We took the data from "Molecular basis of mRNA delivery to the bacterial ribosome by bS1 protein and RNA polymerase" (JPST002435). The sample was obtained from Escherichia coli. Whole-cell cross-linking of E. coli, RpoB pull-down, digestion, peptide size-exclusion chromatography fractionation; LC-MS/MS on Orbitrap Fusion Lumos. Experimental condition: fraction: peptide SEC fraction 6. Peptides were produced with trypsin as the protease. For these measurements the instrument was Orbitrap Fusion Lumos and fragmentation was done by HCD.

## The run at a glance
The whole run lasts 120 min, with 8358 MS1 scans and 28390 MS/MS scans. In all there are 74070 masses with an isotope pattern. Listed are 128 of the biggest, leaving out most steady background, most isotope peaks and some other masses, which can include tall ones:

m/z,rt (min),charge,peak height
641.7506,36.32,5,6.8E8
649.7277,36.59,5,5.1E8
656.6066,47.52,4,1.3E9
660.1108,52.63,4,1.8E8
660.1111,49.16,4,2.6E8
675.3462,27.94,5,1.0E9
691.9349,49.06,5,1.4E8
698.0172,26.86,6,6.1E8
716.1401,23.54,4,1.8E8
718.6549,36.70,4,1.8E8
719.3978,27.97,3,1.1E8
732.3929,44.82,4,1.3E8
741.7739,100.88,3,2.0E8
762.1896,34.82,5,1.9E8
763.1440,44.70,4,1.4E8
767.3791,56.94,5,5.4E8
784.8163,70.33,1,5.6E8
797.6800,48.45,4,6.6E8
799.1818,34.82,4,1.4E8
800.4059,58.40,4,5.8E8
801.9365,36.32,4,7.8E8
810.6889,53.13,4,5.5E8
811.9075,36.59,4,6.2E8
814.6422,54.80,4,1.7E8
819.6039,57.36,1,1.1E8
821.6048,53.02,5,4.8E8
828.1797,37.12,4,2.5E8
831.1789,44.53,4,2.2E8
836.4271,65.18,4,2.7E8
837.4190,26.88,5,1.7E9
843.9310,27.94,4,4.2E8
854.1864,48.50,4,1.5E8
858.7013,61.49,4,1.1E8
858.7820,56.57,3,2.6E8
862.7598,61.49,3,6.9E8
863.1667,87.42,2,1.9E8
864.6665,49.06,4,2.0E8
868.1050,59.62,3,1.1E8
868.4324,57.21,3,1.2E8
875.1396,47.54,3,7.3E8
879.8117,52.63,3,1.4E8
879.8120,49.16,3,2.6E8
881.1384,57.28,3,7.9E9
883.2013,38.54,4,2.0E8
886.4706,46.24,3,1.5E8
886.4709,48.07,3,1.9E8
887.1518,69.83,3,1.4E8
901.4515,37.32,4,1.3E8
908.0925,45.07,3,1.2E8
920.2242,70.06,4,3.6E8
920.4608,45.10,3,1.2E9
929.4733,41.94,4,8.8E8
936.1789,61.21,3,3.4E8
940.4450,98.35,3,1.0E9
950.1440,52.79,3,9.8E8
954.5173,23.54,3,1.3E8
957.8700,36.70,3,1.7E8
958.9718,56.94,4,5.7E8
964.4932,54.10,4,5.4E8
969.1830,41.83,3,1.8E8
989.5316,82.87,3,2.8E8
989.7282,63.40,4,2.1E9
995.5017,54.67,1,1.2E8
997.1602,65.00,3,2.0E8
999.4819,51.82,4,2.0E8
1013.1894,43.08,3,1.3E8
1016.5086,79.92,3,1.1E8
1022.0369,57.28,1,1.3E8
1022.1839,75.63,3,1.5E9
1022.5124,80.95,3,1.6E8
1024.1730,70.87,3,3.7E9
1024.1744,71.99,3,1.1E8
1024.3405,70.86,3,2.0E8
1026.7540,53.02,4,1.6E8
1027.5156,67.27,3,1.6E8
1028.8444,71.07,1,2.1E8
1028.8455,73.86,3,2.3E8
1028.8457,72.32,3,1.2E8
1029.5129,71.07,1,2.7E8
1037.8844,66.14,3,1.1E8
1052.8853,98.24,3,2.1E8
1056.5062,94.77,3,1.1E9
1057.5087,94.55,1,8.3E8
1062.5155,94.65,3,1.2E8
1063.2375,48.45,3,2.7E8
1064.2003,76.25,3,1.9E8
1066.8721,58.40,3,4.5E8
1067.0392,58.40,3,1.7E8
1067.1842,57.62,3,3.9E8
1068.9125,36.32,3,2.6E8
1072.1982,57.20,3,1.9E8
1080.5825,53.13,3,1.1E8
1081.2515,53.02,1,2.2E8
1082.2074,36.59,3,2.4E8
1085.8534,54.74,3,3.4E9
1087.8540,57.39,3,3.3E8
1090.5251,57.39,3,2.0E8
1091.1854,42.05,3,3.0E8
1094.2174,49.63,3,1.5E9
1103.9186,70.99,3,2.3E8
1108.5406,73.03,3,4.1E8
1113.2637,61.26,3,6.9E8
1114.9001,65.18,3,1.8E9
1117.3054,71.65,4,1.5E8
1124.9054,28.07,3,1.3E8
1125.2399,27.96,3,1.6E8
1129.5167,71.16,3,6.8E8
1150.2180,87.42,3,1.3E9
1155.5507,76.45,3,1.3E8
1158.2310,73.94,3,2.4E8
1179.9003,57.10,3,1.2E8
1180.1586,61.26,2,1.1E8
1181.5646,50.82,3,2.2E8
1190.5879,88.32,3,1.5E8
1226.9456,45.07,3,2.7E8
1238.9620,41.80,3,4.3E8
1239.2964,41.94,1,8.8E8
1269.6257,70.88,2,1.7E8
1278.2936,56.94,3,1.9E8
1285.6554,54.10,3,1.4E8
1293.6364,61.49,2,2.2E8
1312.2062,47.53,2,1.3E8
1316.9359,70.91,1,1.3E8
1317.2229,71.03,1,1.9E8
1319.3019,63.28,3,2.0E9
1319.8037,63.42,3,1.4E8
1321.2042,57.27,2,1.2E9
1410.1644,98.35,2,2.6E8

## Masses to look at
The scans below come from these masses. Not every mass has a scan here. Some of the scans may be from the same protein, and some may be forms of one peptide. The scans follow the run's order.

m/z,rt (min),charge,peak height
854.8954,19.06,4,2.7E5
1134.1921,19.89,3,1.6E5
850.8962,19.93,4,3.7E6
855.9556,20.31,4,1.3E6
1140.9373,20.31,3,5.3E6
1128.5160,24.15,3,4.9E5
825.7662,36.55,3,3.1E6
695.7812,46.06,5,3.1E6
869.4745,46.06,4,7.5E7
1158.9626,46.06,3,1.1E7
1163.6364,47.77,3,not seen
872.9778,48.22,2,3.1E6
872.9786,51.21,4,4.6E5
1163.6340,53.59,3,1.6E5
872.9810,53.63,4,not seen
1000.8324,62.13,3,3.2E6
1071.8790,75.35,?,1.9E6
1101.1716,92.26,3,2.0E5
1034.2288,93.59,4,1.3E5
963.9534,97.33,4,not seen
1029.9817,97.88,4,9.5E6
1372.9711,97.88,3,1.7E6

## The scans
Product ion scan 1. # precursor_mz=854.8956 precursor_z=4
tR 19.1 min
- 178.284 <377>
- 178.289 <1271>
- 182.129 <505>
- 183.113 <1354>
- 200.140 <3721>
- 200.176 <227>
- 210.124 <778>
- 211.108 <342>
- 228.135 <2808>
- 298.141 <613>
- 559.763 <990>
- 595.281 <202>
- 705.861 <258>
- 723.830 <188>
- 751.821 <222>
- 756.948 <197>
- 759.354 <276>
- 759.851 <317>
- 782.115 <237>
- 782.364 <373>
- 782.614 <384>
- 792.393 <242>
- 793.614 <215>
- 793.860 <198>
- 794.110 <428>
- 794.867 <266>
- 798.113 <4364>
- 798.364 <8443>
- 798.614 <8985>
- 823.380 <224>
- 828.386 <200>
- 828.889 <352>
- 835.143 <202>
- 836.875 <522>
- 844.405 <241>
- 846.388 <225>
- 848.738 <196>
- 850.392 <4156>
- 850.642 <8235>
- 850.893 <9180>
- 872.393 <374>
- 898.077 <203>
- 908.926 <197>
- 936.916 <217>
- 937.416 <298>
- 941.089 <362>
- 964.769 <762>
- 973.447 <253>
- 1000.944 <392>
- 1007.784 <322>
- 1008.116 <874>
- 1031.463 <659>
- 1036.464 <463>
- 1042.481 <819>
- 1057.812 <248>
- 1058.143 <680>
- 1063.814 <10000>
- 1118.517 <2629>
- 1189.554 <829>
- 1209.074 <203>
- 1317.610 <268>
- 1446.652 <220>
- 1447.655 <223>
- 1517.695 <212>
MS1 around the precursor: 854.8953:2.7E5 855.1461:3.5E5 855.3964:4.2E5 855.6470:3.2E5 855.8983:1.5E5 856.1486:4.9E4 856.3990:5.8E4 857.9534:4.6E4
Explained peaks: 200.14 a(2), 210.12 b(2)-H2O, 211.11 b(2)-NH3, 228.14 b(2), 298.14 PAE internal, 559.76 y(10)(2+), 595.28 y(11)(2+), 723.83 y(13)(2+), 759.35 y(14)(2+), 759.85 y(14)(2+) isotope, 792.39 y(7), 794.87 y(15)(2+), 798.11 y(30)(4+), 798.36 y(30)(4+) isotope, 798.61 y(30)(4+) 2nd isotope, 844.41 y(16)(2+), 850.39 parent-H2O(4+), 850.64 parent-NH3(4+), 850.89 parent-NH3(4+) isotope, 898.08 y(25)(3+), 908.93 y(17)(2+), 941.09 y(26)(3+), 964.77 y(27)(3+), 973.45 y(18)(2+), 1007.78 y(28)(3+), 1008.12 y(28)(3+) isotope, 1031.46 y(29)(3+), 1063.81 y(30)(3+), 1118.52 y(10), 1189.55 y(11), 1317.61 y(12), 1446.65 y(13), 1447.66 y(13) isotope, 1517.70 y(14)
Plausible peptides:
1. QVPAEAEEM(+15.99)GGEKVEEVAAEQAPNDEKEMGAK, 99%
Source protein: Uncharacterized protein YffS (yffS, P76550)

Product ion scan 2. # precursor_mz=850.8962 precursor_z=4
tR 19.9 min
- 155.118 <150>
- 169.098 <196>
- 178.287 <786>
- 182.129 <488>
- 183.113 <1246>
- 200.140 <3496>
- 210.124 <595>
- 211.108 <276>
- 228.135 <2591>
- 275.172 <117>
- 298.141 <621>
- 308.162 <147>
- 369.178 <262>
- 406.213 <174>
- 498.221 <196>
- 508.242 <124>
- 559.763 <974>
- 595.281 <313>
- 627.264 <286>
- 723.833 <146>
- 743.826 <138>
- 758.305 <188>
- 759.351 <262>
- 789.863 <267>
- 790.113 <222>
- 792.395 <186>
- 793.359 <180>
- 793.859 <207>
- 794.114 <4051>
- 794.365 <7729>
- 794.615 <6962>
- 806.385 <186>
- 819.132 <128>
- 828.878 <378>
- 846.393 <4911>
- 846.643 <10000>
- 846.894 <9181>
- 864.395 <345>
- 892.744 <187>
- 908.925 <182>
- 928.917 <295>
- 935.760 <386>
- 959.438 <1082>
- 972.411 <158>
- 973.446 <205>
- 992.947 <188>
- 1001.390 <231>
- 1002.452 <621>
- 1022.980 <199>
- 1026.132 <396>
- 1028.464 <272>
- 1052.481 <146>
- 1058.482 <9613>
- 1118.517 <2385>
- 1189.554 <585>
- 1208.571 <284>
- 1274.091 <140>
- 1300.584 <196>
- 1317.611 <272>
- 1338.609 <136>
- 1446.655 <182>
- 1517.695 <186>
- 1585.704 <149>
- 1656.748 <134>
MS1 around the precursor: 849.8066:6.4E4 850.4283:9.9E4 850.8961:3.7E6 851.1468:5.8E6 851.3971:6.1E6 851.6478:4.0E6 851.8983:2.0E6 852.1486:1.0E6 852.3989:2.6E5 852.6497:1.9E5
Relative to scan 1, this peptide measures about 16.00 Da lighter. The peaks in common include scan 1's y(11)(2+), y(12), y(13), y(13)(2+), y(14), y(14)(2+), y(17)(2+) and y(18)(2+). Moved by the same mass, divided by the ion's charge: that scan's y(25)(3+) to 892.74, y(26)(3+) to 935.76, y(27)(3+) to 959.44, y(28)(3+) to 1002.45, y(29)(3+) to 1026.13.
Explained peaks: 169.10 PA internal, 200.14 a(2), 210.12 b(2)-H2O, 211.11 b(2)-NH3, 228.14 b(2), 275.17 y(3), 298.14 PAE internal, 308.16 b(3)-NH3, 369.18 PAEA internal, 406.21 y(4), 498.22 PAEAE internal, 508.24 b(5)-NH3, 559.76 y(10)(2+), 595.28 y(11)(2+), 627.26 PAEAEE internal, 723.83 y(13)(2+), 759.35 y(14)(2+), 792.40 y(7), 794.11 y(30)(4+), 794.37 y(30)(4+) isotope, 794.62 y(30)(4+) 2nd isotope, 846.39 parent-H2O(4+), 846.64 parent-NH3(4+), 846.89 parent-NH3(4+) isotope, 892.74 y(25)(3+), 908.93 y(17)(2+), 935.76 y(26)(3+), 959.44 y(27)(3+), 973.45 y(18)(2+), 1002.45 y(28)(3+), 1022.98 y(19)(2+), 1026.13 y(29)(3+), 1058.48 y(30)(3+), 1118.52 y(10), 1189.55 y(11), 1208.57 y(23)(2+), 1274.09 y(24)(2+), 1300.58 y(12)-NH3, 1317.61 y(12), 1338.61 y(25)(2+), 1446.66 y(13), 1517.70 y(14)
Plausible peptides:
1. QVPAEAEEMGGEKVEEVAAEQAPNDEKEMGAK, 99%
Source protein: Uncharacterized protein YffS (yffS, P76550)

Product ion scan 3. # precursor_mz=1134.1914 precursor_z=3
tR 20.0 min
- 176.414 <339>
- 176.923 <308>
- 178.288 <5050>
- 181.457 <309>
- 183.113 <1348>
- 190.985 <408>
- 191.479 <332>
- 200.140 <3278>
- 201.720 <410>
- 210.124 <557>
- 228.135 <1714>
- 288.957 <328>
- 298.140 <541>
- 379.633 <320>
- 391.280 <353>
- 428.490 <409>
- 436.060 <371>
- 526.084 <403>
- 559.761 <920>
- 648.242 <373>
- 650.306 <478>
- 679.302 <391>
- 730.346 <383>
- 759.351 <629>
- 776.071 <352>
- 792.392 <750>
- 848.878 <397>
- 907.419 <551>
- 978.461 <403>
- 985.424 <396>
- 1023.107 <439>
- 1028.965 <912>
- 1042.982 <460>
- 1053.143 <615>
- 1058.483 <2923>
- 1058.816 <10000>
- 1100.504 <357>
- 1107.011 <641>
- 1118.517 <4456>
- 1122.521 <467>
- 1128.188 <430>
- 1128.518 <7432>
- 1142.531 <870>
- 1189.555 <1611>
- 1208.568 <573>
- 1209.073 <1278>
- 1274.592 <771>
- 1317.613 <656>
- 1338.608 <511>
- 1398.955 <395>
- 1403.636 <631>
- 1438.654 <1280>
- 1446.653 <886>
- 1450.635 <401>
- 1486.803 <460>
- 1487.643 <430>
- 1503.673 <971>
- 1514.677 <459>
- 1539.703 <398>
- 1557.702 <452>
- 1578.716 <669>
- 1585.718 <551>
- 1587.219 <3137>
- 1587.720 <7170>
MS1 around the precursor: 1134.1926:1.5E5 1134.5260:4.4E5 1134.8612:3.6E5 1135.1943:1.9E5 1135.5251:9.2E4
The same neutral mass as scan 2, in a different charge state and at about the same time. The peaks in common include scan 2's y(10)(2+), y(11), y(12), y(13), y(14)(2+), y(23)(2+), y(25)(2+) and y(30)(3+).
Explained peaks: 200.14 a(2), 210.12 b(2)-H2O, 228.14 b(2), 298.14 PAE internal, 559.76 y(10)(2+), 650.31 y(12)-H2O(2+), 759.35 y(14)(2+), 792.39 y(7), 848.88 b(16)-NH3(2+), 907.42 y(8), 985.42 b(9), 1058.48 y(30)(3+), 1058.82 y(30)(3+) isotope, 1100.50 y(10)-H2O, 1118.52 y(10), 1128.19 parent-H2O(3+), 1128.52 parent-NH3(3+), 1189.56 y(11), 1208.57 y(23)(2+), 1209.07 y(23)(2+) isotope, 1317.61 y(12), 1338.61 y(25)(2+), 1438.65 y(27)(2+), 1446.65 y(13), 1578.72 y(30)-NH3(2+), 1587.22 y(30)(2+), 1587.72 y(30)(2+) isotope
Plausible peptides:
1. QVPAEAEEMGGEKVEEVAAEQAPNDEKEMGAK, 90%
Source protein: Uncharacterized protein YffS (yffS, P76550)

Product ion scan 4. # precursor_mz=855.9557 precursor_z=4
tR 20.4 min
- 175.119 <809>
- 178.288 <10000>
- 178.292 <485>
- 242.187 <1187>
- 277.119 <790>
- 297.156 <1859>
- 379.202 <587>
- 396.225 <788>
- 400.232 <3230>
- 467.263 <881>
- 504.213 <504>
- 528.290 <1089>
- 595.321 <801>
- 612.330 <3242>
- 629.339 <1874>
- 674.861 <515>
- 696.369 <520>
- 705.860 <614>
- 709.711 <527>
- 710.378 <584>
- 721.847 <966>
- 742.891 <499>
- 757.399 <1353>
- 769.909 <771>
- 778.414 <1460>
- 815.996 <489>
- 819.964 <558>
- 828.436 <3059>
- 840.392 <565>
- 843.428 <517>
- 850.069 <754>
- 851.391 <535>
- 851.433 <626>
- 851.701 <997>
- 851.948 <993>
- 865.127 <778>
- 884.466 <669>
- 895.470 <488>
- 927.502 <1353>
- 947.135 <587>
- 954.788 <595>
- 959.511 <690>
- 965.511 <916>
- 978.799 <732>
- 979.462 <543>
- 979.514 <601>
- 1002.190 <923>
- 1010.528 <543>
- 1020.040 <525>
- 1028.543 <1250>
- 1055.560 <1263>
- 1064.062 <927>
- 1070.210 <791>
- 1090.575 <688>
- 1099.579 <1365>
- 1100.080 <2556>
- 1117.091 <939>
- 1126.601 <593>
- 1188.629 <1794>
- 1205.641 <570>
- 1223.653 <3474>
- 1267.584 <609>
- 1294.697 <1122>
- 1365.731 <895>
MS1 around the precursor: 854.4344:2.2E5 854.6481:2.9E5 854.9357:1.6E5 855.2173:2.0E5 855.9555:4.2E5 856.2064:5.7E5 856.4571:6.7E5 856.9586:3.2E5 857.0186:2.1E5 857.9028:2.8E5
Explained peaks: 175.12 y(1), 277.12 b(2), 297.16 PQA internal, 379.20 y(6)(2+), 396.23 PAQV internal, 400.23 y(3), 467.26 PQAAV internal, 528.29 y(4), 595.32 PAQVAQ internal, 612.33 y(11)(2+), 629.34 y(5), 742.89 b(14)(2+), 757.40 y(6), 778.41 b(15)(2+), 828.44 y(7), 851.70 parent-NH3(4+), 851.95 parent-NH3(4+) isotope, 927.50 y(8), 1028.54 b(20)(2+), 1055.56 y(9), 1064.06 b(21)(2+), 1090.58 b(22)-H2O(2+), 1099.58 b(22)(2+), 1100.08 b(22)(2+) isotope, 1117.09 y(22)(2+), 1126.60 y(10), 1188.63 b(11), 1205.64 y(11)-H2O, 1223.65 y(11), 1294.70 y(12), 1365.73 y(13)
Plausible peptides:
1. FEVGTKPVTQTPQAAVTSNVAAPAQVAQTQPQR, 99%
Source protein: Chromosomal replication initiator protein DnaA (dnaA, P03004)

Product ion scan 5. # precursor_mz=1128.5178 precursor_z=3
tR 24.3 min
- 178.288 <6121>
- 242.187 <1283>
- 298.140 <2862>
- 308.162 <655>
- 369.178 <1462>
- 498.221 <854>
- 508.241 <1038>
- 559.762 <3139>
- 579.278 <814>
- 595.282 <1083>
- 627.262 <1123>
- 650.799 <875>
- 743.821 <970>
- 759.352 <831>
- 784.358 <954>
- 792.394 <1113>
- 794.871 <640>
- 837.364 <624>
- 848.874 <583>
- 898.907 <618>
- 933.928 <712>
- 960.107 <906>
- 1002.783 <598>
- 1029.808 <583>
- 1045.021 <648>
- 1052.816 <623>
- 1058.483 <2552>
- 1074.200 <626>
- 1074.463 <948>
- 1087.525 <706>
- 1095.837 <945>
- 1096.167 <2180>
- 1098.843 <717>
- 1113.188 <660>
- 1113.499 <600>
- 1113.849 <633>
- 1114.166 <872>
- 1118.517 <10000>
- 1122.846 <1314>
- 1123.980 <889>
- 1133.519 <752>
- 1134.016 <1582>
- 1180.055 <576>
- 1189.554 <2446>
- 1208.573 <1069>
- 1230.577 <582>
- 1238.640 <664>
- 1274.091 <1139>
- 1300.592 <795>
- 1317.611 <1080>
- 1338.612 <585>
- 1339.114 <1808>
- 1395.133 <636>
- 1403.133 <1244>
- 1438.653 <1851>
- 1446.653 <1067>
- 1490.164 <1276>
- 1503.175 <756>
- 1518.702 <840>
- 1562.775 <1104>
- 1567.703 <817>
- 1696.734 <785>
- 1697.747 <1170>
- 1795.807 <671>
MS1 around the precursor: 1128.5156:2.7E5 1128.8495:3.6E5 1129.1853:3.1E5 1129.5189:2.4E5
Compared with scan 3, the neutral mass is about 17.02 Da lighter. Shared peaks include that scan's y(10)(2+), y(11), y(12), y(13), y(14)(2+), y(23)(2+), y(25)(2+) and y(30)(3+).
Explained peaks: 298.14 PAE internal, 308.16 b(3), 369.18 PAEA internal, 498.22 PAEAE internal, 508.24 b(5), 559.76 y(10)(2+), 579.28 b(6), 595.28 y(11)(2+), 627.26 PAEAEE internal, 650.80 y(12)-NH3(2+), 759.35 y(14)(2+), 784.36 b(15)(2+), 792.39 y(7), 794.87 y(15)(2+), 837.36 b(8), 848.87 b(16)(2+), 933.93 b(18)(2+), 1058.48 y(30)(3+), 1118.52 y(10), 1122.85 parent-NH3(3+), 1133.52 b(22)(2+), 1134.02 b(22)(2+) isotope, 1180.06 y(22)(2+), 1189.55 y(11), 1208.57 y(23)(2+), 1274.09 y(24)(2+), 1300.59 y(12)-NH3, 1317.61 y(12), 1338.61 y(25)(2+), 1339.11 y(25)(2+) isotope, 1403.13 y(26)(2+), 1438.65 b(14), 1446.65 y(13), 1503.18 y(28)(2+), 1567.70 b(15), 1696.73 b(16), 1697.75 b(16) isotope, 1795.81 b(17)
Plausible peptides:
1. (-17.03)-QVPAEAEEMGGEKVEEVAAEQAPNDEKEMGAK, 99%
Source protein: Uncharacterized protein YffS (yffS, P76550)

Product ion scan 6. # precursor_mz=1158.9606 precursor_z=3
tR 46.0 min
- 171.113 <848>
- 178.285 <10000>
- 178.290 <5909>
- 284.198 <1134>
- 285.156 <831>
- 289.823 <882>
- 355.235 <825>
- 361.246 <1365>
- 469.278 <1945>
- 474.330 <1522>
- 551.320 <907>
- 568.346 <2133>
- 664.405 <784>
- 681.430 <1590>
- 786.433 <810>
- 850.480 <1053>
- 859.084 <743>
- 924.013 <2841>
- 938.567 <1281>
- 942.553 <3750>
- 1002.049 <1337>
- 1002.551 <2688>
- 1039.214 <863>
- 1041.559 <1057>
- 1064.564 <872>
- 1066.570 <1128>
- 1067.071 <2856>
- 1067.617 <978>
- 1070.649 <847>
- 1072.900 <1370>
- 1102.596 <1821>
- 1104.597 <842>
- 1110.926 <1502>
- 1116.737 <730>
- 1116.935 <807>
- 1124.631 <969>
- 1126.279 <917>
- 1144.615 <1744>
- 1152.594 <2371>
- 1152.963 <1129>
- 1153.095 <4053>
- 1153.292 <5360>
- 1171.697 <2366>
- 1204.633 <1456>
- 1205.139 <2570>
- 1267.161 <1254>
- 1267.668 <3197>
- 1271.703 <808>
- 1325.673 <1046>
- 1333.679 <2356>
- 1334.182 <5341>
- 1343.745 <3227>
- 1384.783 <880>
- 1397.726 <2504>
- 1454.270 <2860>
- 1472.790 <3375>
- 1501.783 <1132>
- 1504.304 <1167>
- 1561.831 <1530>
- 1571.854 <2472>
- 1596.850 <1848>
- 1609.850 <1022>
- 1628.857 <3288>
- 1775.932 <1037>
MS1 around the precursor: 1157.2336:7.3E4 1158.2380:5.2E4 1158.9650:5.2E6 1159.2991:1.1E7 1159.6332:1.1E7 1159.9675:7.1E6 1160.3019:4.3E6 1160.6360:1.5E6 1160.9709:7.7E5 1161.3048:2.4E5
Explained peaks: 171.11 b(2), 284.20 b(3), 285.16 ANV internal, 355.24 b(4), 361.25 y(3), 469.28 b(5), 474.33 y(4), 551.32 b(6)-NH3, 568.35 b(6), 664.41 b(7)-NH3, 681.43 b(7), 786.43 y(14)(2+), 850.48 y(15)(2+), 924.01 y(16)(2+), 938.57 b(9), 942.55 y(8), 1002.05 b(18)(2+), 1002.55 b(18)(2+) isotope, 1064.56 y(28)(3+), 1066.57 b(19)(2+), 1067.62 b(10), 1070.65 y(9), 1102.60 y(19)(2+), 1124.63 b(11), 1152.59 b(21)(2+), 1152.96 parent-H2O(3+), 1153.10 b(21)(2+) isotope, 1153.29 parent-NH3(3+), 1171.70 y(10), 1204.63 y(21)(2+), 1205.14 y(21)(2+) isotope, 1267.16 b(23)(2+), 1267.67 b(23)(2+) isotope, 1271.70 b(12), 1333.68 y(23)(2+), 1334.18 y(23)(2+) isotope, 1343.75 y(12), 1384.78 b(13), 1397.73 y(24)(2+), 1454.27 y(25)(2+), 1472.79 y(13), 1571.85 y(14), 1628.86 b(15), 1775.93 b(16)
Plausible peptides:
1. VAIANVLKEEGFIEDFKVEGDTKPELELTLK, 99%
Source protein: Small ribosomal subunit protein uS8 (rpsH, P0A7W9)

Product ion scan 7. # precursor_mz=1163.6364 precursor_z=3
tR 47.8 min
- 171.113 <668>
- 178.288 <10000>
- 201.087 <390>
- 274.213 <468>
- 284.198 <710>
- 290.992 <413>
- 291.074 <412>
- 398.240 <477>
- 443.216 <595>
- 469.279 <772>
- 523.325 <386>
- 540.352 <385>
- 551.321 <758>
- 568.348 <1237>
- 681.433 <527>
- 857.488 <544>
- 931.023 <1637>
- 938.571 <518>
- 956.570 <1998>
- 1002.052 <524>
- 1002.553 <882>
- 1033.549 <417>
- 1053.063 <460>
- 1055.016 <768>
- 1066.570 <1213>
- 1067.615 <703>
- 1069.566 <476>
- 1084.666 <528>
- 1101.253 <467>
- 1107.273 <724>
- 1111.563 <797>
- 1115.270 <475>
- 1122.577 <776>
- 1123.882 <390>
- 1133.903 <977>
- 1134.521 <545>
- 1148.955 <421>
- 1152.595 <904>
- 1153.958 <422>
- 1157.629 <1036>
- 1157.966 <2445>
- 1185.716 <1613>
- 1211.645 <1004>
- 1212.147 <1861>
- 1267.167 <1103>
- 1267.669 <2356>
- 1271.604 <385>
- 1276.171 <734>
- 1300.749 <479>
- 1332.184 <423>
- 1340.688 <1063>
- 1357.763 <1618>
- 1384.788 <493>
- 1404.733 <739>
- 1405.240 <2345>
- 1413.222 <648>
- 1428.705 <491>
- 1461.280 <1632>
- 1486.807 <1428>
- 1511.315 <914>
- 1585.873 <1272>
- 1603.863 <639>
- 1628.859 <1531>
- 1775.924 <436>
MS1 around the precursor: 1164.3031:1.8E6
Explained peaks: 171.11 b(2), 284.20 b(3), 398.24 IANV internal, 469.28 b(5), 540.35 a(6), 551.32 b(6)-NH3, 568.35 b(6), 681.43 b(7), 857.49 y(15)(2+), 931.02 y(16)(2+), 938.57 b(9), 956.57 y(8), 1002.05 b(18)(2+), 1002.55 b(18)(2+) isotope, 1053.06 y(18)(2+), 1066.57 b(19)(2+), 1067.62 b(10), 1084.67 y(9), 1152.60 b(21)(2+), 1157.63 parent-H2O(3+), 1157.97 parent-NH3(3+), 1185.72 y(10), 1211.65 y(21)(2+), 1212.15 y(21)(2+) isotope, 1267.17 b(23)(2+), 1267.67 b(23)(2+) isotope, 1276.17 y(22)(2+), 1300.75 y(11), 1332.18 y(23)-NH3(2+), 1340.69 y(23)(2+), 1357.76 y(12), 1384.79 b(13), 1404.73 y(24)(2+), 1405.24 y(24)(2+) isotope, 1461.28 y(25)(2+), 1486.81 y(13), 1585.87 y(14), 1628.86 b(15), 1775.92 b(16)
Plausible peptides:
1. VAIANVLKEEGFIEDFKVEGDTKPE(+14.02)LELTLK, 35%
2. VAIANVLKEEGFIEDFKVEGDTKPELE(+14.02)LTLK, 35%
3. VAIANVLKEEGFIEDFKVEGDTKPELELTLK(+14.02), 5%
Localization is not certain.
Source protein: Small ribosomal subunit protein uS8 (rpsH, P0A7W9), if the peptide is right

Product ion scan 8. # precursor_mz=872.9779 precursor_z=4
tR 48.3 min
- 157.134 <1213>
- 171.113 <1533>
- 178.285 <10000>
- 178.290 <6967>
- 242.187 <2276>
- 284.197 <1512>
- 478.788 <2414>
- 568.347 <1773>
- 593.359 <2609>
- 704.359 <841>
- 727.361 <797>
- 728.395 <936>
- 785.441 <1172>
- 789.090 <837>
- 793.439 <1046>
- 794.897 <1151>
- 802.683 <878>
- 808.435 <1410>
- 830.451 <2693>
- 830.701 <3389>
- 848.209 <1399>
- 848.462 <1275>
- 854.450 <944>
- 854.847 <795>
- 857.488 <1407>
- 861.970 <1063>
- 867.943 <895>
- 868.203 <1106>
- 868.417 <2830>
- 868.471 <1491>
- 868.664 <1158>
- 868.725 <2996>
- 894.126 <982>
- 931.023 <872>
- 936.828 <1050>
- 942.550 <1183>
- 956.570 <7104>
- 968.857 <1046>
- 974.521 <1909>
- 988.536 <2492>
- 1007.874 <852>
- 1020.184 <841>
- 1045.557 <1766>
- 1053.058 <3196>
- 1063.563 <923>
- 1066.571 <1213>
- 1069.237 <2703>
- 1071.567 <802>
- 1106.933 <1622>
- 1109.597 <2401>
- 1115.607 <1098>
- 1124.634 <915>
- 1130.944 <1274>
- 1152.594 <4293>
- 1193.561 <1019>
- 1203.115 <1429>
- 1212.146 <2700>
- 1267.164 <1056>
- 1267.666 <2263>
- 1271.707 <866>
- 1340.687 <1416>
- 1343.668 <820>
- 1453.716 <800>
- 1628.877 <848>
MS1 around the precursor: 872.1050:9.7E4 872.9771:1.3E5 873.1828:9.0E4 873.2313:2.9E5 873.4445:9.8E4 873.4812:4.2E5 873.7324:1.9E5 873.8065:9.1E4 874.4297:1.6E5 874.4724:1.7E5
Explained peaks: 171.11 b(2), 242.19 y(2)-H2O, 284.20 b(3), 478.79 y(8)(2+), 568.35 b(6), 593.36 y(10)(2+), 789.09 y(20)(3+), 793.44 y(14)(2+), 830.45 y(29)(4+), 830.70 y(29)(4+) isotope, 848.21 y(30)(4+), 848.46 y(30)(4+) isotope, 857.49 y(15)(2+), 868.47 parent-H2O(4+), 868.73 parent-NH3(4+), 894.13 y(23)(3+), 931.02 y(16)(2+), 936.83 y(24)(3+), 956.57 y(8), 974.52 y(25)(3+), 988.54 y(17)(2+), 1045.56 y(27)(3+), 1053.06 y(18)(2+), 1066.57 b(19)(2+), 1069.24 y(28)(3+), 1106.93 y(29)(3+), 1109.60 y(19)(2+), 1124.63 b(11), 1152.59 b(21)(2+), 1203.12 b(22)(2+), 1267.16 b(23)(2+), 1267.67 b(23)(2+) isotope, 1271.71 b(12), 1340.69 y(23)(2+)
Plausible peptides:
1. VAIANVLKEEGFIEDFKVEGDTKPE(+14.02)LELTLK, 40%
2. VAIANVLKEEGFIEDFKVEGDTKPELE(+14.02)LTLK, 40%
Localization is not certain.
Source protein: Small ribosomal subunit protein uS8 (rpsH, P0A7W9)

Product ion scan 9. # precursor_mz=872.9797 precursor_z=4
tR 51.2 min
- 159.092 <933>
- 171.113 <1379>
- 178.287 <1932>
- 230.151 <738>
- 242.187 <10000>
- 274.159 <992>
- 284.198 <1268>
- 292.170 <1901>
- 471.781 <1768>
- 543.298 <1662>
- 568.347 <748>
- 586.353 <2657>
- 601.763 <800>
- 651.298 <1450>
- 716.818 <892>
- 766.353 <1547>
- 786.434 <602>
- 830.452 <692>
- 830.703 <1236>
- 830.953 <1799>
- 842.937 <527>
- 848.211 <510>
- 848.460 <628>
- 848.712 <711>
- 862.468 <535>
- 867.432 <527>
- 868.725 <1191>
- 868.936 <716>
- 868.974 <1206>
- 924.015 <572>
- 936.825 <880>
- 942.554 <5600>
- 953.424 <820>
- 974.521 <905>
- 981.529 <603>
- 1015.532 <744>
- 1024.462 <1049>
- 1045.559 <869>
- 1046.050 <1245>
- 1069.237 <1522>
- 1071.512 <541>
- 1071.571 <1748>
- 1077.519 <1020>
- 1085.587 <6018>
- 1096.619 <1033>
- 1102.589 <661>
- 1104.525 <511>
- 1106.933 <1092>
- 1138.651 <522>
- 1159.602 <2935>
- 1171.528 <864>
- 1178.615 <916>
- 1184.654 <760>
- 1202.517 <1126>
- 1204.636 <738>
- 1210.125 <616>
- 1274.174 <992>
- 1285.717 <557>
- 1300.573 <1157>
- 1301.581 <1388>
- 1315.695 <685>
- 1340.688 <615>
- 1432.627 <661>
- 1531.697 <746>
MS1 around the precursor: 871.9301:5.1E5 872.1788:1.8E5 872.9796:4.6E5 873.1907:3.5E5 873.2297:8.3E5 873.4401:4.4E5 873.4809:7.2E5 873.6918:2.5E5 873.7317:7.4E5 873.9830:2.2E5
Explained peaks: 171.11 b(2), 242.19 y(2)-H2O, 284.20 b(3), 471.78 y(8)(2+), 568.35 b(6), 586.35 y(10)(2+), 786.43 y(14)(2+), 830.45 y(29)(4+), 830.70 y(29)(4+) isotope, 830.95 y(29)(4+) 2nd isotope, 848.21 y(30)(4+), 848.46 y(30)(4+) isotope, 848.71 y(30)(4+) 2nd isotope, 868.73 parent-NH3(4+), 868.97 parent-NH3(4+) isotope, 924.02 y(16)(2+), 936.83 y(24)(3+), 942.55 y(8), 974.52 y(25)(3+), 981.53 y(17)(2+), 1045.56 y(27)(3+), 1046.05 y(18)(2+), 1069.24 y(28)(3+), 1102.59 y(19)(2+), 1106.93 y(29)(3+), 1138.65 b(11), 1159.60 b(21)(2+), 1204.64 y(21)(2+), 1210.13 b(22)(2+), 1274.17 b(23)(2+), 1285.72 b(12), 1340.69 y(23)(2+)
Plausible peptides:
1. VAIANVLKE(+14.02)EGFIEDFKVEGDTKPELELTLK, 45%
2. VAIANVLKEE(+14.02)GFIEDFKVEGDTKPELELTLK, 45%
Localization is not certain.
Source protein: Small ribosomal subunit protein uS8 (rpsH, P0A7W9)

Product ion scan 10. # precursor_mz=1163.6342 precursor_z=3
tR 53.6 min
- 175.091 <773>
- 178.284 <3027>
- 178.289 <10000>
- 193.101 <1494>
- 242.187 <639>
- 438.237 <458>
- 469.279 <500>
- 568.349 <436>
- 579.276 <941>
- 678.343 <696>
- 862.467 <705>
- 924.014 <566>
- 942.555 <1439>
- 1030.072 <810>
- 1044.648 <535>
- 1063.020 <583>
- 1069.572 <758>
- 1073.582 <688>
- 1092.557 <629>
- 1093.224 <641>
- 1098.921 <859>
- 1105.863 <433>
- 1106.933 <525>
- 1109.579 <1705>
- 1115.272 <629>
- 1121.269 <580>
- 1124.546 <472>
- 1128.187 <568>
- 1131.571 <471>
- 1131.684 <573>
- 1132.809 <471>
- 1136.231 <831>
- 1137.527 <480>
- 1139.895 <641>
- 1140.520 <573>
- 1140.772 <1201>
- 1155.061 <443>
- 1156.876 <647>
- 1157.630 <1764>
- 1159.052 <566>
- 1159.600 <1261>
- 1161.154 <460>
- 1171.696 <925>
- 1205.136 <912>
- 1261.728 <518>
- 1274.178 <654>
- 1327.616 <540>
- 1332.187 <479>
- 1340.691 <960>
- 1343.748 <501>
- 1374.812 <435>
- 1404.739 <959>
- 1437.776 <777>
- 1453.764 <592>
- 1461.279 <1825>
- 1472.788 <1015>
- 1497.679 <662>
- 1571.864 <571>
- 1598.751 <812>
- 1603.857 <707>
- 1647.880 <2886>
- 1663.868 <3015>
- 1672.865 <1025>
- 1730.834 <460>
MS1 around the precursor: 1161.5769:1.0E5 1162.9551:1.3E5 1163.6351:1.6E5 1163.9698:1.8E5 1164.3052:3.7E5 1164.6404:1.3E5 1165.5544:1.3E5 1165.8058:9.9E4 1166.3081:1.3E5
Explained peaks: 242.19 y(2)-H2O, 469.28 b(5), 568.35 b(6), 924.01 y(16)(2+), 942.56 y(8), 1073.58 b(19)(2+), 1106.93 y(29)(3+), 1157.63 parent-H2O(3+), 1159.60 b(21)(2+), 1171.70 y(10), 1274.18 b(23)(2+), 1332.19 y(23)-NH3(2+), 1340.69 y(23)(2+), 1343.75 y(12), 1404.74 y(24)(2+), 1461.28 y(25)(2+), 1472.79 y(13), 1571.86 y(14)
Plausible peptides:
1. VAIANVLKEEGFIE(+14.02)DFKVEGDTKPELELTLK, 10%
2. VAIANVLKE(+14.02)EGFIEDFKVEGDTKPELELTLK, 10%
3. VAIANVLKEE(+14.02)GFIEDFKVEGDTKPELELTLK, 10%
4. VAIANVLKEEGFIED(+14.02)FKVEGDTKPELELTLK, 5%
Localization is not certain.
Source protein: Small ribosomal subunit protein uS8 (rpsH, P0A7W9), if the peptide is right

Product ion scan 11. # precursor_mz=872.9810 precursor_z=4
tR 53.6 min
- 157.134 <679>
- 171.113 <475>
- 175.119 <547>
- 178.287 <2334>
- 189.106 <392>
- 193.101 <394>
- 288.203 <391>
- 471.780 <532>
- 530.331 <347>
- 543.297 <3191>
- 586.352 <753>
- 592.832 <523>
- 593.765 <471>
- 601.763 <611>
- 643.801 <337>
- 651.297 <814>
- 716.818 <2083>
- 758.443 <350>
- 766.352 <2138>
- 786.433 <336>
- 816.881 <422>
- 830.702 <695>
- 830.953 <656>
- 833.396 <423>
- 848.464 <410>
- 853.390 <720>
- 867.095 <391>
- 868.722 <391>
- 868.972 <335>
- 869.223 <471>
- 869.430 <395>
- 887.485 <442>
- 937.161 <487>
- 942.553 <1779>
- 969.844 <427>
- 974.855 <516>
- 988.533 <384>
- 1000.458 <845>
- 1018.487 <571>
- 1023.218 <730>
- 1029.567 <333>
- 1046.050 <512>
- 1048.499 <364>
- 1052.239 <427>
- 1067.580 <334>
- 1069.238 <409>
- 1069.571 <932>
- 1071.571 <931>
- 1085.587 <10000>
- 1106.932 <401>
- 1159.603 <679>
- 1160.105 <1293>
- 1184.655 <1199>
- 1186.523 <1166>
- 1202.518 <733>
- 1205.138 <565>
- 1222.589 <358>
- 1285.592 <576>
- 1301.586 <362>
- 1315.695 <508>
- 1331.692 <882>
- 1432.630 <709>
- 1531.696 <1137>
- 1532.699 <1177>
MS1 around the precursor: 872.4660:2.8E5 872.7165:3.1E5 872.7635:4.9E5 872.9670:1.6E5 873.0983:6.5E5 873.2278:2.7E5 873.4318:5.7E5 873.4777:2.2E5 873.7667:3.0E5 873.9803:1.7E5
Explained peaks: 171.11 b(2), 471.78 y(8)(2+), 586.35 y(10)(2+), 786.43 y(14)(2+), 868.72 parent-NH3(4+), 868.97 parent-NH3(4+) isotope, 869.22 parent-NH3(4+) 2nd isotope, 942.55 y(8), 1046.05 y(18)(2+), 1069.24 y(28)(3+), 1069.57 y(28)(3+) isotope, 1106.93 y(29)(3+), 1159.60 b(21)(2+), 1160.11 b(21)(2+) isotope, 1331.69 y(23)-H2O(2+)
Plausible peptides:
1. VAIANVLKEE(+14.02)GFIEDFKVEGDTKPELELTLK, 15%
2. VAIANVLKE(+14.02)EGFIEDFKVEGDTKPELELTLK, 15%
Localization is not certain.
Source protein: Small ribosomal subunit protein uS8 (rpsH, P0A7W9), if the peptide is right

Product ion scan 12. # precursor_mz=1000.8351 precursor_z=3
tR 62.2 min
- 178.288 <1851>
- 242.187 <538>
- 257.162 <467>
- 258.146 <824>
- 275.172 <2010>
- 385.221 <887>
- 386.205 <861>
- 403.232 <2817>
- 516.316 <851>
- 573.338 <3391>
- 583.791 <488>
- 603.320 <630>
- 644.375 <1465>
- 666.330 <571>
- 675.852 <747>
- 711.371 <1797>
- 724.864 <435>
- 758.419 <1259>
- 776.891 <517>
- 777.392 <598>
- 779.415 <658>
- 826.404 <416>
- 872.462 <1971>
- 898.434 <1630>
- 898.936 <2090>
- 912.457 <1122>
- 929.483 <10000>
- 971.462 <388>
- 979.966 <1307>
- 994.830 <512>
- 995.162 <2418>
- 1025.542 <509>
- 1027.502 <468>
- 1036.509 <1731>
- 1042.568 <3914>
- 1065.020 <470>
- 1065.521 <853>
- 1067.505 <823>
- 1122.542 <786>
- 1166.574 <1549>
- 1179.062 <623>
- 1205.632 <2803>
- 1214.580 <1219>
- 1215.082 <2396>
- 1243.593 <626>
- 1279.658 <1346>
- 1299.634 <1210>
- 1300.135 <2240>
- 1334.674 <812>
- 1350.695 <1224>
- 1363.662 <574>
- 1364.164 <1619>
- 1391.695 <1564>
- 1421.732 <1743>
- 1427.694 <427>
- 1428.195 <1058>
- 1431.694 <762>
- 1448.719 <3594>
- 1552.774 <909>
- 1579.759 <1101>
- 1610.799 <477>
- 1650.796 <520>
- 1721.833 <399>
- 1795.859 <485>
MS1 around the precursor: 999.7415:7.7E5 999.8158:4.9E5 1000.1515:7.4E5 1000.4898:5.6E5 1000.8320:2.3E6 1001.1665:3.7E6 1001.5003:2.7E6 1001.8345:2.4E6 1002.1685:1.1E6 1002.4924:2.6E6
Explained peaks: 257.16 y(2)-H2O, 258.15 y(2)-NH3, 275.17 y(2), 385.22 y(3)-H2O, 386.21 y(3)-NH3, 403.23 y(3), 516.32 y(4), 573.34 y(5), 583.79 b(10)(2+), 603.32 y(11)(2+), 644.38 y(6), 666.33 b(6), 675.85 b(12)(2+), 711.37 b(13)(2+), 724.86 y(14)(2+), 758.42 y(7), 776.89 b(14)(2+), 777.39 b(14)(2+) isotope, 779.42 b(7), 872.46 y(8), 898.43 b(17)(2+), 898.94 b(17)(2+) isotope, 912.46 y(9)-NH3, 929.48 y(9), 979.97 b(18)(2+), 994.83 parent-H2O(3+), 995.16 parent-NH3(3+), 1025.54 y(10)-NH3, 1027.50 b(19)-H2O(2+), 1036.51 b(19)(2+), 1042.57 y(10), 1065.02 b(20)(2+), 1065.52 b(20)(2+) isotope, 1067.51 b(9), 1166.57 b(10), 1179.06 b(22)(2+), 1205.63 y(11), 1214.58 b(23)(2+), 1215.08 b(23)(2+) isotope, 1279.66 b(11), 1299.63 b(25)(2+), 1300.14 b(25)(2+) isotope, 1334.67 y(12), 1350.70 b(12), 1363.66 b(26)(2+), 1364.16 b(26)(2+) isotope, 1391.70 y(13), 1421.73 b(13), 1427.69 b(27)(2+), 1428.20 y(27)-NH3(2+), 1431.69 y(14)-NH3, 1448.72 y(14), 1552.77 b(14), 1579.76 y(15), 1650.80 y(16), 1721.83 y(17), 1795.86 b(17)
Plausible peptides:
1. KYSVGMLC(+57.02)QVLAAMGGEYLGNNAGLQQK, 99%
Source protein: Uncharacterized protein YffS (yffS, P76550)

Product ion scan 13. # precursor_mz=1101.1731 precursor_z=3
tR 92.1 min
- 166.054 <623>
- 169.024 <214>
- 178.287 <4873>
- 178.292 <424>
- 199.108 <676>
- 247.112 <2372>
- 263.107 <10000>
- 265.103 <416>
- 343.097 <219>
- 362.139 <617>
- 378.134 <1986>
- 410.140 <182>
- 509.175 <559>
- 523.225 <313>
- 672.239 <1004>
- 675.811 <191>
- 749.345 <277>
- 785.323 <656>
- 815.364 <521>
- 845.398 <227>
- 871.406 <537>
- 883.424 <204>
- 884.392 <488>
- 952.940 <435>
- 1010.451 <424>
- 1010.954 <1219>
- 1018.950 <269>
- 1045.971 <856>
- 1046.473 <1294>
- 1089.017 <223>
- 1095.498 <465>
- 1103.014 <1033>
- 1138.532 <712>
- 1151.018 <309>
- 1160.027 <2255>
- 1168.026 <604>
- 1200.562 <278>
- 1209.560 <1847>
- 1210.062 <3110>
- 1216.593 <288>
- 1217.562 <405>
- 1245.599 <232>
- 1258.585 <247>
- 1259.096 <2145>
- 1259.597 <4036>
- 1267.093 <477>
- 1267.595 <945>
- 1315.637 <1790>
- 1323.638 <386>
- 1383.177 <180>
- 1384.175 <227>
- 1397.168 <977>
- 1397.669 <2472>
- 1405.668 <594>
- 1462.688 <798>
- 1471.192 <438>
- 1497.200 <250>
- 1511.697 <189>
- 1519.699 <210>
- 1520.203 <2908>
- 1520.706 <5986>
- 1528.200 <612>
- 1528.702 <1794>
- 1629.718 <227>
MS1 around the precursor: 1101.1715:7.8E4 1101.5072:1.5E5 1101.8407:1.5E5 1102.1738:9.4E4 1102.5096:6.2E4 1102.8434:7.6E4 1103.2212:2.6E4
Explained peaks: 166.05 y(1), 199.11 y(2)-CH4SO, 247.11 b(2)-H2O, 263.11 y(2), 378.13 y(3), 410.14 YMD internal, 509.18 y(4), 523.23 MLYD internal, 672.24 y(5), 675.81 b(12)(2+), 749.35 b(13)(2+), 785.32 y(6), 871.41 b(15)(2+), 884.39 y(7), 952.94 b(16)(2+), 1010.45 b(17)(2+), 1045.97 b(18)(2+), 1046.47 b(18)(2+) isotope, 1095.50 parent-NH3(3+), 1138.53 b(10), 1151.02 y(19)(2+), 1160.03 b(20)(2+), 1200.56 b(21)-H2O(2+), 1209.56 b(21)(2+), 1210.06 b(21)(2+) isotope, 1259.10 b(22)(2+), 1259.60 b(22)(2+) isotope, 1315.64 b(23)(2+), 1397.17 b(24)(2+), 1397.67 b(24)(2+) isotope, 1462.69 b(25)(2+), 1511.70 b(26)-NH3(2+), 1520.20 b(26)(2+), 1520.71 b(26)(2+) isotope
Plausible peptides:
1. TYLNGDHVTHPDFMLYDALDVVLYMDPM(+15.99), 98%
Source protein: Glutathione S-transferase class-mu 26 kDa isozyme (P08515, Schistosoma japonicum)

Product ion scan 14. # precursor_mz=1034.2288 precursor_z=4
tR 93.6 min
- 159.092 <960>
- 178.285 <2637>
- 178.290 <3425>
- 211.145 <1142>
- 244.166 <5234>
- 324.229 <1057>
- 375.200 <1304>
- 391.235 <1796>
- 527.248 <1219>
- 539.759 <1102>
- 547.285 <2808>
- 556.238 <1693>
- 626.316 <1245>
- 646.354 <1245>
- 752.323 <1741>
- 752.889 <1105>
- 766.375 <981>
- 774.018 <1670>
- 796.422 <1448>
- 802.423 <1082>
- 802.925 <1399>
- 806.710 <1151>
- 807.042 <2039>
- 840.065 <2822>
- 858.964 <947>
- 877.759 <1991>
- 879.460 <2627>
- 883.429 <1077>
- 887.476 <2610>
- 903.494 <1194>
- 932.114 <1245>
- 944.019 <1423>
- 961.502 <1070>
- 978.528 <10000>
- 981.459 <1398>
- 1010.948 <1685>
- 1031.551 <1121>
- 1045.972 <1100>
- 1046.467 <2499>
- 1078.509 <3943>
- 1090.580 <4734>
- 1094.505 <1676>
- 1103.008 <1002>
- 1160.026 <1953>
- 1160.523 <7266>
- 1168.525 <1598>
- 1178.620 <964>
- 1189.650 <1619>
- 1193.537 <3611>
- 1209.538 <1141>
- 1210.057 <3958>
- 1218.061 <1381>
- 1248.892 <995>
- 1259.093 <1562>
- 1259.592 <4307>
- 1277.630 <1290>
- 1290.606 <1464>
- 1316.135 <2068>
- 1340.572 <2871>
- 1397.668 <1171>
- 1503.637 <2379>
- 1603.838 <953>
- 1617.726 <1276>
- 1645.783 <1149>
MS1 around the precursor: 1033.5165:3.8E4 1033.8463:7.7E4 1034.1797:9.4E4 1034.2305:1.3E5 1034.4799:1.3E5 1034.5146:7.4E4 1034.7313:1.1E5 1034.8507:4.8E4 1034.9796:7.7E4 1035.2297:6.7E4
Explained peaks: 244.17 y(2), 391.24 y(3), 539.76 y(9)(2+), 752.32 y(12)(2+), 774.02 b(20)(3+), 807.04 b(21)(3+), 840.07 b(22)(3+), 877.76 b(23)(3+), 932.11 b(24)(3+), 981.46 y(8), 1010.95 b(17)(2+), 1046.47 b(18)(2+), 1078.51 y(9), 1094.51 b(19)-NH3(2+), 1103.01 b(19)(2+), 1160.52 b(20)(2+), 1193.54 y(10), 1210.06 b(21)(2+), 1259.59 b(22)(2+), 1290.61 y(33)(3+), 1316.14 b(23)(2+), 1340.57 y(11), 1397.67 b(24)(2+), 1503.64 y(12)
Plausible peptides:
1. TYLN(+0.98)GDHVTHPDFMLYDALDVVLYM(+15.99)DPMC(+57.02)LDAFPK, 65%
Source protein: Glutathione S-transferase class-mu 26 kDa isozyme (P08515, Schistosoma japonicum), if the peptide is right

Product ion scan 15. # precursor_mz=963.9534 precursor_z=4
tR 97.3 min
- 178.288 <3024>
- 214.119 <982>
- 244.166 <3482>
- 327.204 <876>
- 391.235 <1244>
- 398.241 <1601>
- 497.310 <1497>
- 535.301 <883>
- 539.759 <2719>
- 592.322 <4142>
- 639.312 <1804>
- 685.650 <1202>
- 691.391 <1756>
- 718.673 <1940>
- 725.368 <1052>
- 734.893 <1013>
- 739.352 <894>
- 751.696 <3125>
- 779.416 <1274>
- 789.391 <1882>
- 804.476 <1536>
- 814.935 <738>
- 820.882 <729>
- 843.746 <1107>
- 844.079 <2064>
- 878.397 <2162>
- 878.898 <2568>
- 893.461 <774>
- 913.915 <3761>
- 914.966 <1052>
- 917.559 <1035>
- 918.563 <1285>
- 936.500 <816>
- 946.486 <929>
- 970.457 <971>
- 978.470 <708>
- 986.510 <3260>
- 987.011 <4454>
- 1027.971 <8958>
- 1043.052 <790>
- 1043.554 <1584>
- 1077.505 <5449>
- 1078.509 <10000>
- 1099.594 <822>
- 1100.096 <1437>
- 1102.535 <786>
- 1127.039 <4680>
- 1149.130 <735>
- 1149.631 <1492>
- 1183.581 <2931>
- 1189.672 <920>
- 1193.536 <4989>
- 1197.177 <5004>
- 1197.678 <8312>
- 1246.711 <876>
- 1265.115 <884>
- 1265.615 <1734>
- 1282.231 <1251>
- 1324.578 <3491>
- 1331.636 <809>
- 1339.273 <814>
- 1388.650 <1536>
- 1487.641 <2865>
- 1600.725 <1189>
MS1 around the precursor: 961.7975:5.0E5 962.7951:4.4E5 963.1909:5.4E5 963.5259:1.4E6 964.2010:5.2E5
Explained peaks: 244.17 y(2), 391.24 y(3), 539.76 y(9)(2+), 685.65 b(18)(3+), 718.67 b(19)(3+), 739.35 b(13)(2+), 751.70 b(20)(3+), 789.39 b(21)(3+), 820.88 b(14)(2+), 843.75 b(22)(3+), 844.08 b(22)(3+) isotope, 878.40 b(15)(2+), 878.90 b(15)(2+) isotope, 913.92 b(16)(2+), 970.46 b(17)(2+), 1027.97 b(18)(2+), 1077.51 b(19)(2+), 1078.51 y(9), 1127.04 b(20)(2+), 1183.58 b(21)(2+), 1193.54 y(10), 1265.12 b(22)(2+), 1265.62 b(22)(2+) isotope, 1324.58 y(11), 1487.64 y(12), 1600.73 y(13)
Plausible peptides:
1. LNGDHVTHPDFMLYDALDVVLYMDPMC(+57.02)LDAFPK, 90%
Source protein: Glutathione S-transferase class-mu 26 kDa isozyme (P08515, Schistosoma japonicum)

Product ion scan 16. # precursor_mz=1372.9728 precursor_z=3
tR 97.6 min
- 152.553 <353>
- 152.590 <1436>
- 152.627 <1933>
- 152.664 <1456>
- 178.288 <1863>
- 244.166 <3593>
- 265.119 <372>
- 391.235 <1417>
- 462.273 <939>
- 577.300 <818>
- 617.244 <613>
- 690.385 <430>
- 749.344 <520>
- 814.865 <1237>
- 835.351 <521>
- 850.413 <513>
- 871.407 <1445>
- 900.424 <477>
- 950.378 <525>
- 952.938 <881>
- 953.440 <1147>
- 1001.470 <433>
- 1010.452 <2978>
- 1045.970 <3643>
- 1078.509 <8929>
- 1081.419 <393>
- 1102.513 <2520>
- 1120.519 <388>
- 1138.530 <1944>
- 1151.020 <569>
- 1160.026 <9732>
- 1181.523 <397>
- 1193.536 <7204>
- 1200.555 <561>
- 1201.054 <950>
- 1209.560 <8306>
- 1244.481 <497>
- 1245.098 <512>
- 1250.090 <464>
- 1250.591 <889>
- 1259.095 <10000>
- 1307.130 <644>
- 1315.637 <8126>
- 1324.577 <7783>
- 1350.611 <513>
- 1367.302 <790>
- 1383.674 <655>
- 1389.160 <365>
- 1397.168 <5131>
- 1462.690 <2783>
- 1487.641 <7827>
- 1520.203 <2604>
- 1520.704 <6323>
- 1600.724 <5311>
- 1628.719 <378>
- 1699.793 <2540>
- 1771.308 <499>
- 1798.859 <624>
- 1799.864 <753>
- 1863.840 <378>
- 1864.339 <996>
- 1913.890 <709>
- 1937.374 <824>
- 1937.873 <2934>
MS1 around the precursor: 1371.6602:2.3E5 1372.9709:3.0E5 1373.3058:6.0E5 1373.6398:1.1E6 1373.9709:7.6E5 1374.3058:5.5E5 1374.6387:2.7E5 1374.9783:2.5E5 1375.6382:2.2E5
Against scan 15, this peptide measures about 264.11 Da heavier. Recurring here: scan 15's y(2), y(3), y(9), y(10), y(11), y(12) and y(13). Moved by the same mass, divided by the ion's charge: scan 15's b(13)(2+) to 871.41 (b(15)(2+) here), b(14)(2+) to 952.94 (b(16)(2+) here), b(15)(2+) to 1010.45 (b(17)(2+) here), b(16)(2+) to 1045.97 (b(18)(2+) here), b(17)(2+) to 1102.51 (b(19)(2+) here).
Explained peaks: 244.17 y(2), 265.12 b(2), 391.24 y(3), 462.27 y(4), 577.30 y(5), 617.24 PMC(+57.02)LD internal, 690.39 y(6), 749.34 b(13)(2+), 814.87 b(14)(2+), 850.41 y(7), 871.41 b(15)(2+), 900.42 b(8), 952.94 b(16)(2+), 953.44 b(16)(2+) isotope, 1001.47 b(9), 1010.45 b(17)(2+), 1045.97 b(18)(2+), 1078.51 y(9), 1102.51 b(19)(2+), 1120.52 b(10)-H2O, 1138.53 b(10), 1151.02 b(20)-H2O(2+), 1160.03 b(20)(2+), 1193.54 y(10), 1200.56 b(21)-H2O(2+), 1201.05 b(21)-NH3(2+), 1209.56 b(21)(2+), 1245.10 y(21)(2+), 1250.09 b(22)-H2O(2+), 1250.59 b(22)-NH3(2+), 1259.10 b(22)(2+), 1307.13 b(23)-NH3(2+), 1315.64 b(23)(2+), 1324.58 y(11), 1350.61 b(12), 1367.30 parent-NH3(3+), 1397.17 b(24)(2+), 1462.69 b(25)(2+), 1487.64 y(12), 1520.20 b(26)(2+), 1520.70 b(26)(2+) isotope, 1600.72 y(13), 1628.72 b(14), 1699.79 y(14), 1798.86 y(15), 1799.86 y(15) isotope, 1863.84 b(32)(2+), 1864.34 b(32)(2+) isotope, 1913.89 y(16), 1937.37 b(33)(2+), 1937.87 b(33)(2+) isotope
Plausible peptides:
1. TYLNGDHVTHPDFMLYDALDVVLYMDPMC(+57.02)LDAFPK, 99%
Source protein: Glutathione S-transferase class-mu 26 kDa isozyme (P08515, Schistosoma japonicum)

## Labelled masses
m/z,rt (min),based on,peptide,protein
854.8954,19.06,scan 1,QVPAEAEEM(+15.99)GGEKVEEVAAEQAPNDEKEMGAK,yffS
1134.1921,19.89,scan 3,QVPAEAEEMGGEKVEEVAAEQAPNDEKEMGAK,yffS
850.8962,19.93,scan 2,QVPAEAEEMGGEKVEEVAAEQAPNDEKEMGAK,yffS
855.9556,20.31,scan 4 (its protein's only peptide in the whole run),FEVGTKPVTQTPQAAVTSNVAAPAQVAQTQPQR,dnaA (rests on one peptide)
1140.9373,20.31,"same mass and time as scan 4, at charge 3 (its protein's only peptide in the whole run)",FEVGTKPVTQTPQAAVTSNVAAPAQVAQTQPQR,dnaA (rests on one peptide)
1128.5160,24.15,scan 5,(-17.03)-QVPAEAEEMGGEKVEEVAAEQAPNDEKEMGAK,yffS
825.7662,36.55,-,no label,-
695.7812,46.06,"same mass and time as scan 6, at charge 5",VAIANVLKEEGFIEDFKVEGDTKPELELTLK,rpsH
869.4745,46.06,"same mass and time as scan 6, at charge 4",VAIANVLKEEGFIEDFKVEGDTKPELELTLK,rpsH
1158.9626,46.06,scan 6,VAIANVLKEEGFIEDFKVEGDTKPELELTLK,rpsH
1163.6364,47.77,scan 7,VAIANVLKEEGFIEDFKVEGDTKPE(+14.02)LELTLK (only a guess),"rpsH, if the peptide is right"
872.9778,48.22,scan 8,VAIANVLKEEGFIEDFKVEGDTKPE(+14.02)LELTLK (site uncertain),rpsH
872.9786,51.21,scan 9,VAIANVLKE(+14.02)EGFIEDFKVEGDTKPELELTLK (site uncertain),rpsH
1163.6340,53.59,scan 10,VAIANVLKEEGFIE(+14.02)DFKVEGDTKPELELTLK (only a guess),"rpsH, if the peptide is right"
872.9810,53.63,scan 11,VAIANVLKEE(+14.02)GFIEDFKVEGDTKPELELTLK (only a guess),"rpsH, if the peptide is right"
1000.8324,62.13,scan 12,KYSVGMLC(+57.02)QVLAAMGGEYLGNNAGLQQK,yffS
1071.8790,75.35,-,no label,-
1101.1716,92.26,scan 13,TYLNGDHVTHPDFMLYDALDVVLYMDPM(+15.99),Glutathione S-transferase class-mu 26 kDa isozyme (P08515)
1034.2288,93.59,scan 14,TYLN(+0.98)GDHVTHPDFMLYDALDVVLYM(+15.99)DPMC(+57.02)LDAFPK (uncertain),"Glutathione S-transferase class-mu 26 kDa isozyme (P08515), if the peptide is right"
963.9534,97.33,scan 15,LNGDHVTHPDFMLYDALDVVLYMDPMC(+57.02)LDAFPK,Glutathione S-transferase class-mu 26 kDa isozyme (P08515)
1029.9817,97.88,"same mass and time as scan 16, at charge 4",TYLNGDHVTHPDFMLYDALDVVLYMDPMC(+57.02)LDAFPK,Glutathione S-transferase class-mu 26 kDa isozyme (P08515)
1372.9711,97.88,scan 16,TYLNGDHVTHPDFMLYDALDVVLYMDPMC(+57.02)LDAFPK,Glutathione S-transferase class-mu 26 kDa isozyme (P08515)

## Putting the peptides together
- Scans 1, 2, 3, 5 and 12: 2 peptides of Uncharacterized protein YffS (yffS, P76550). These scans cover residues 131-162 and 171-198 of its 269 residues.
- Scans 13, 15 and 16: 3 peptides of Glutathione S-transferase class-mu 26 kDa isozyme (P08515, Schistosoma japonicum). These scans cover residues 141-175 of its 218 residues. Scan 14 may belong here too.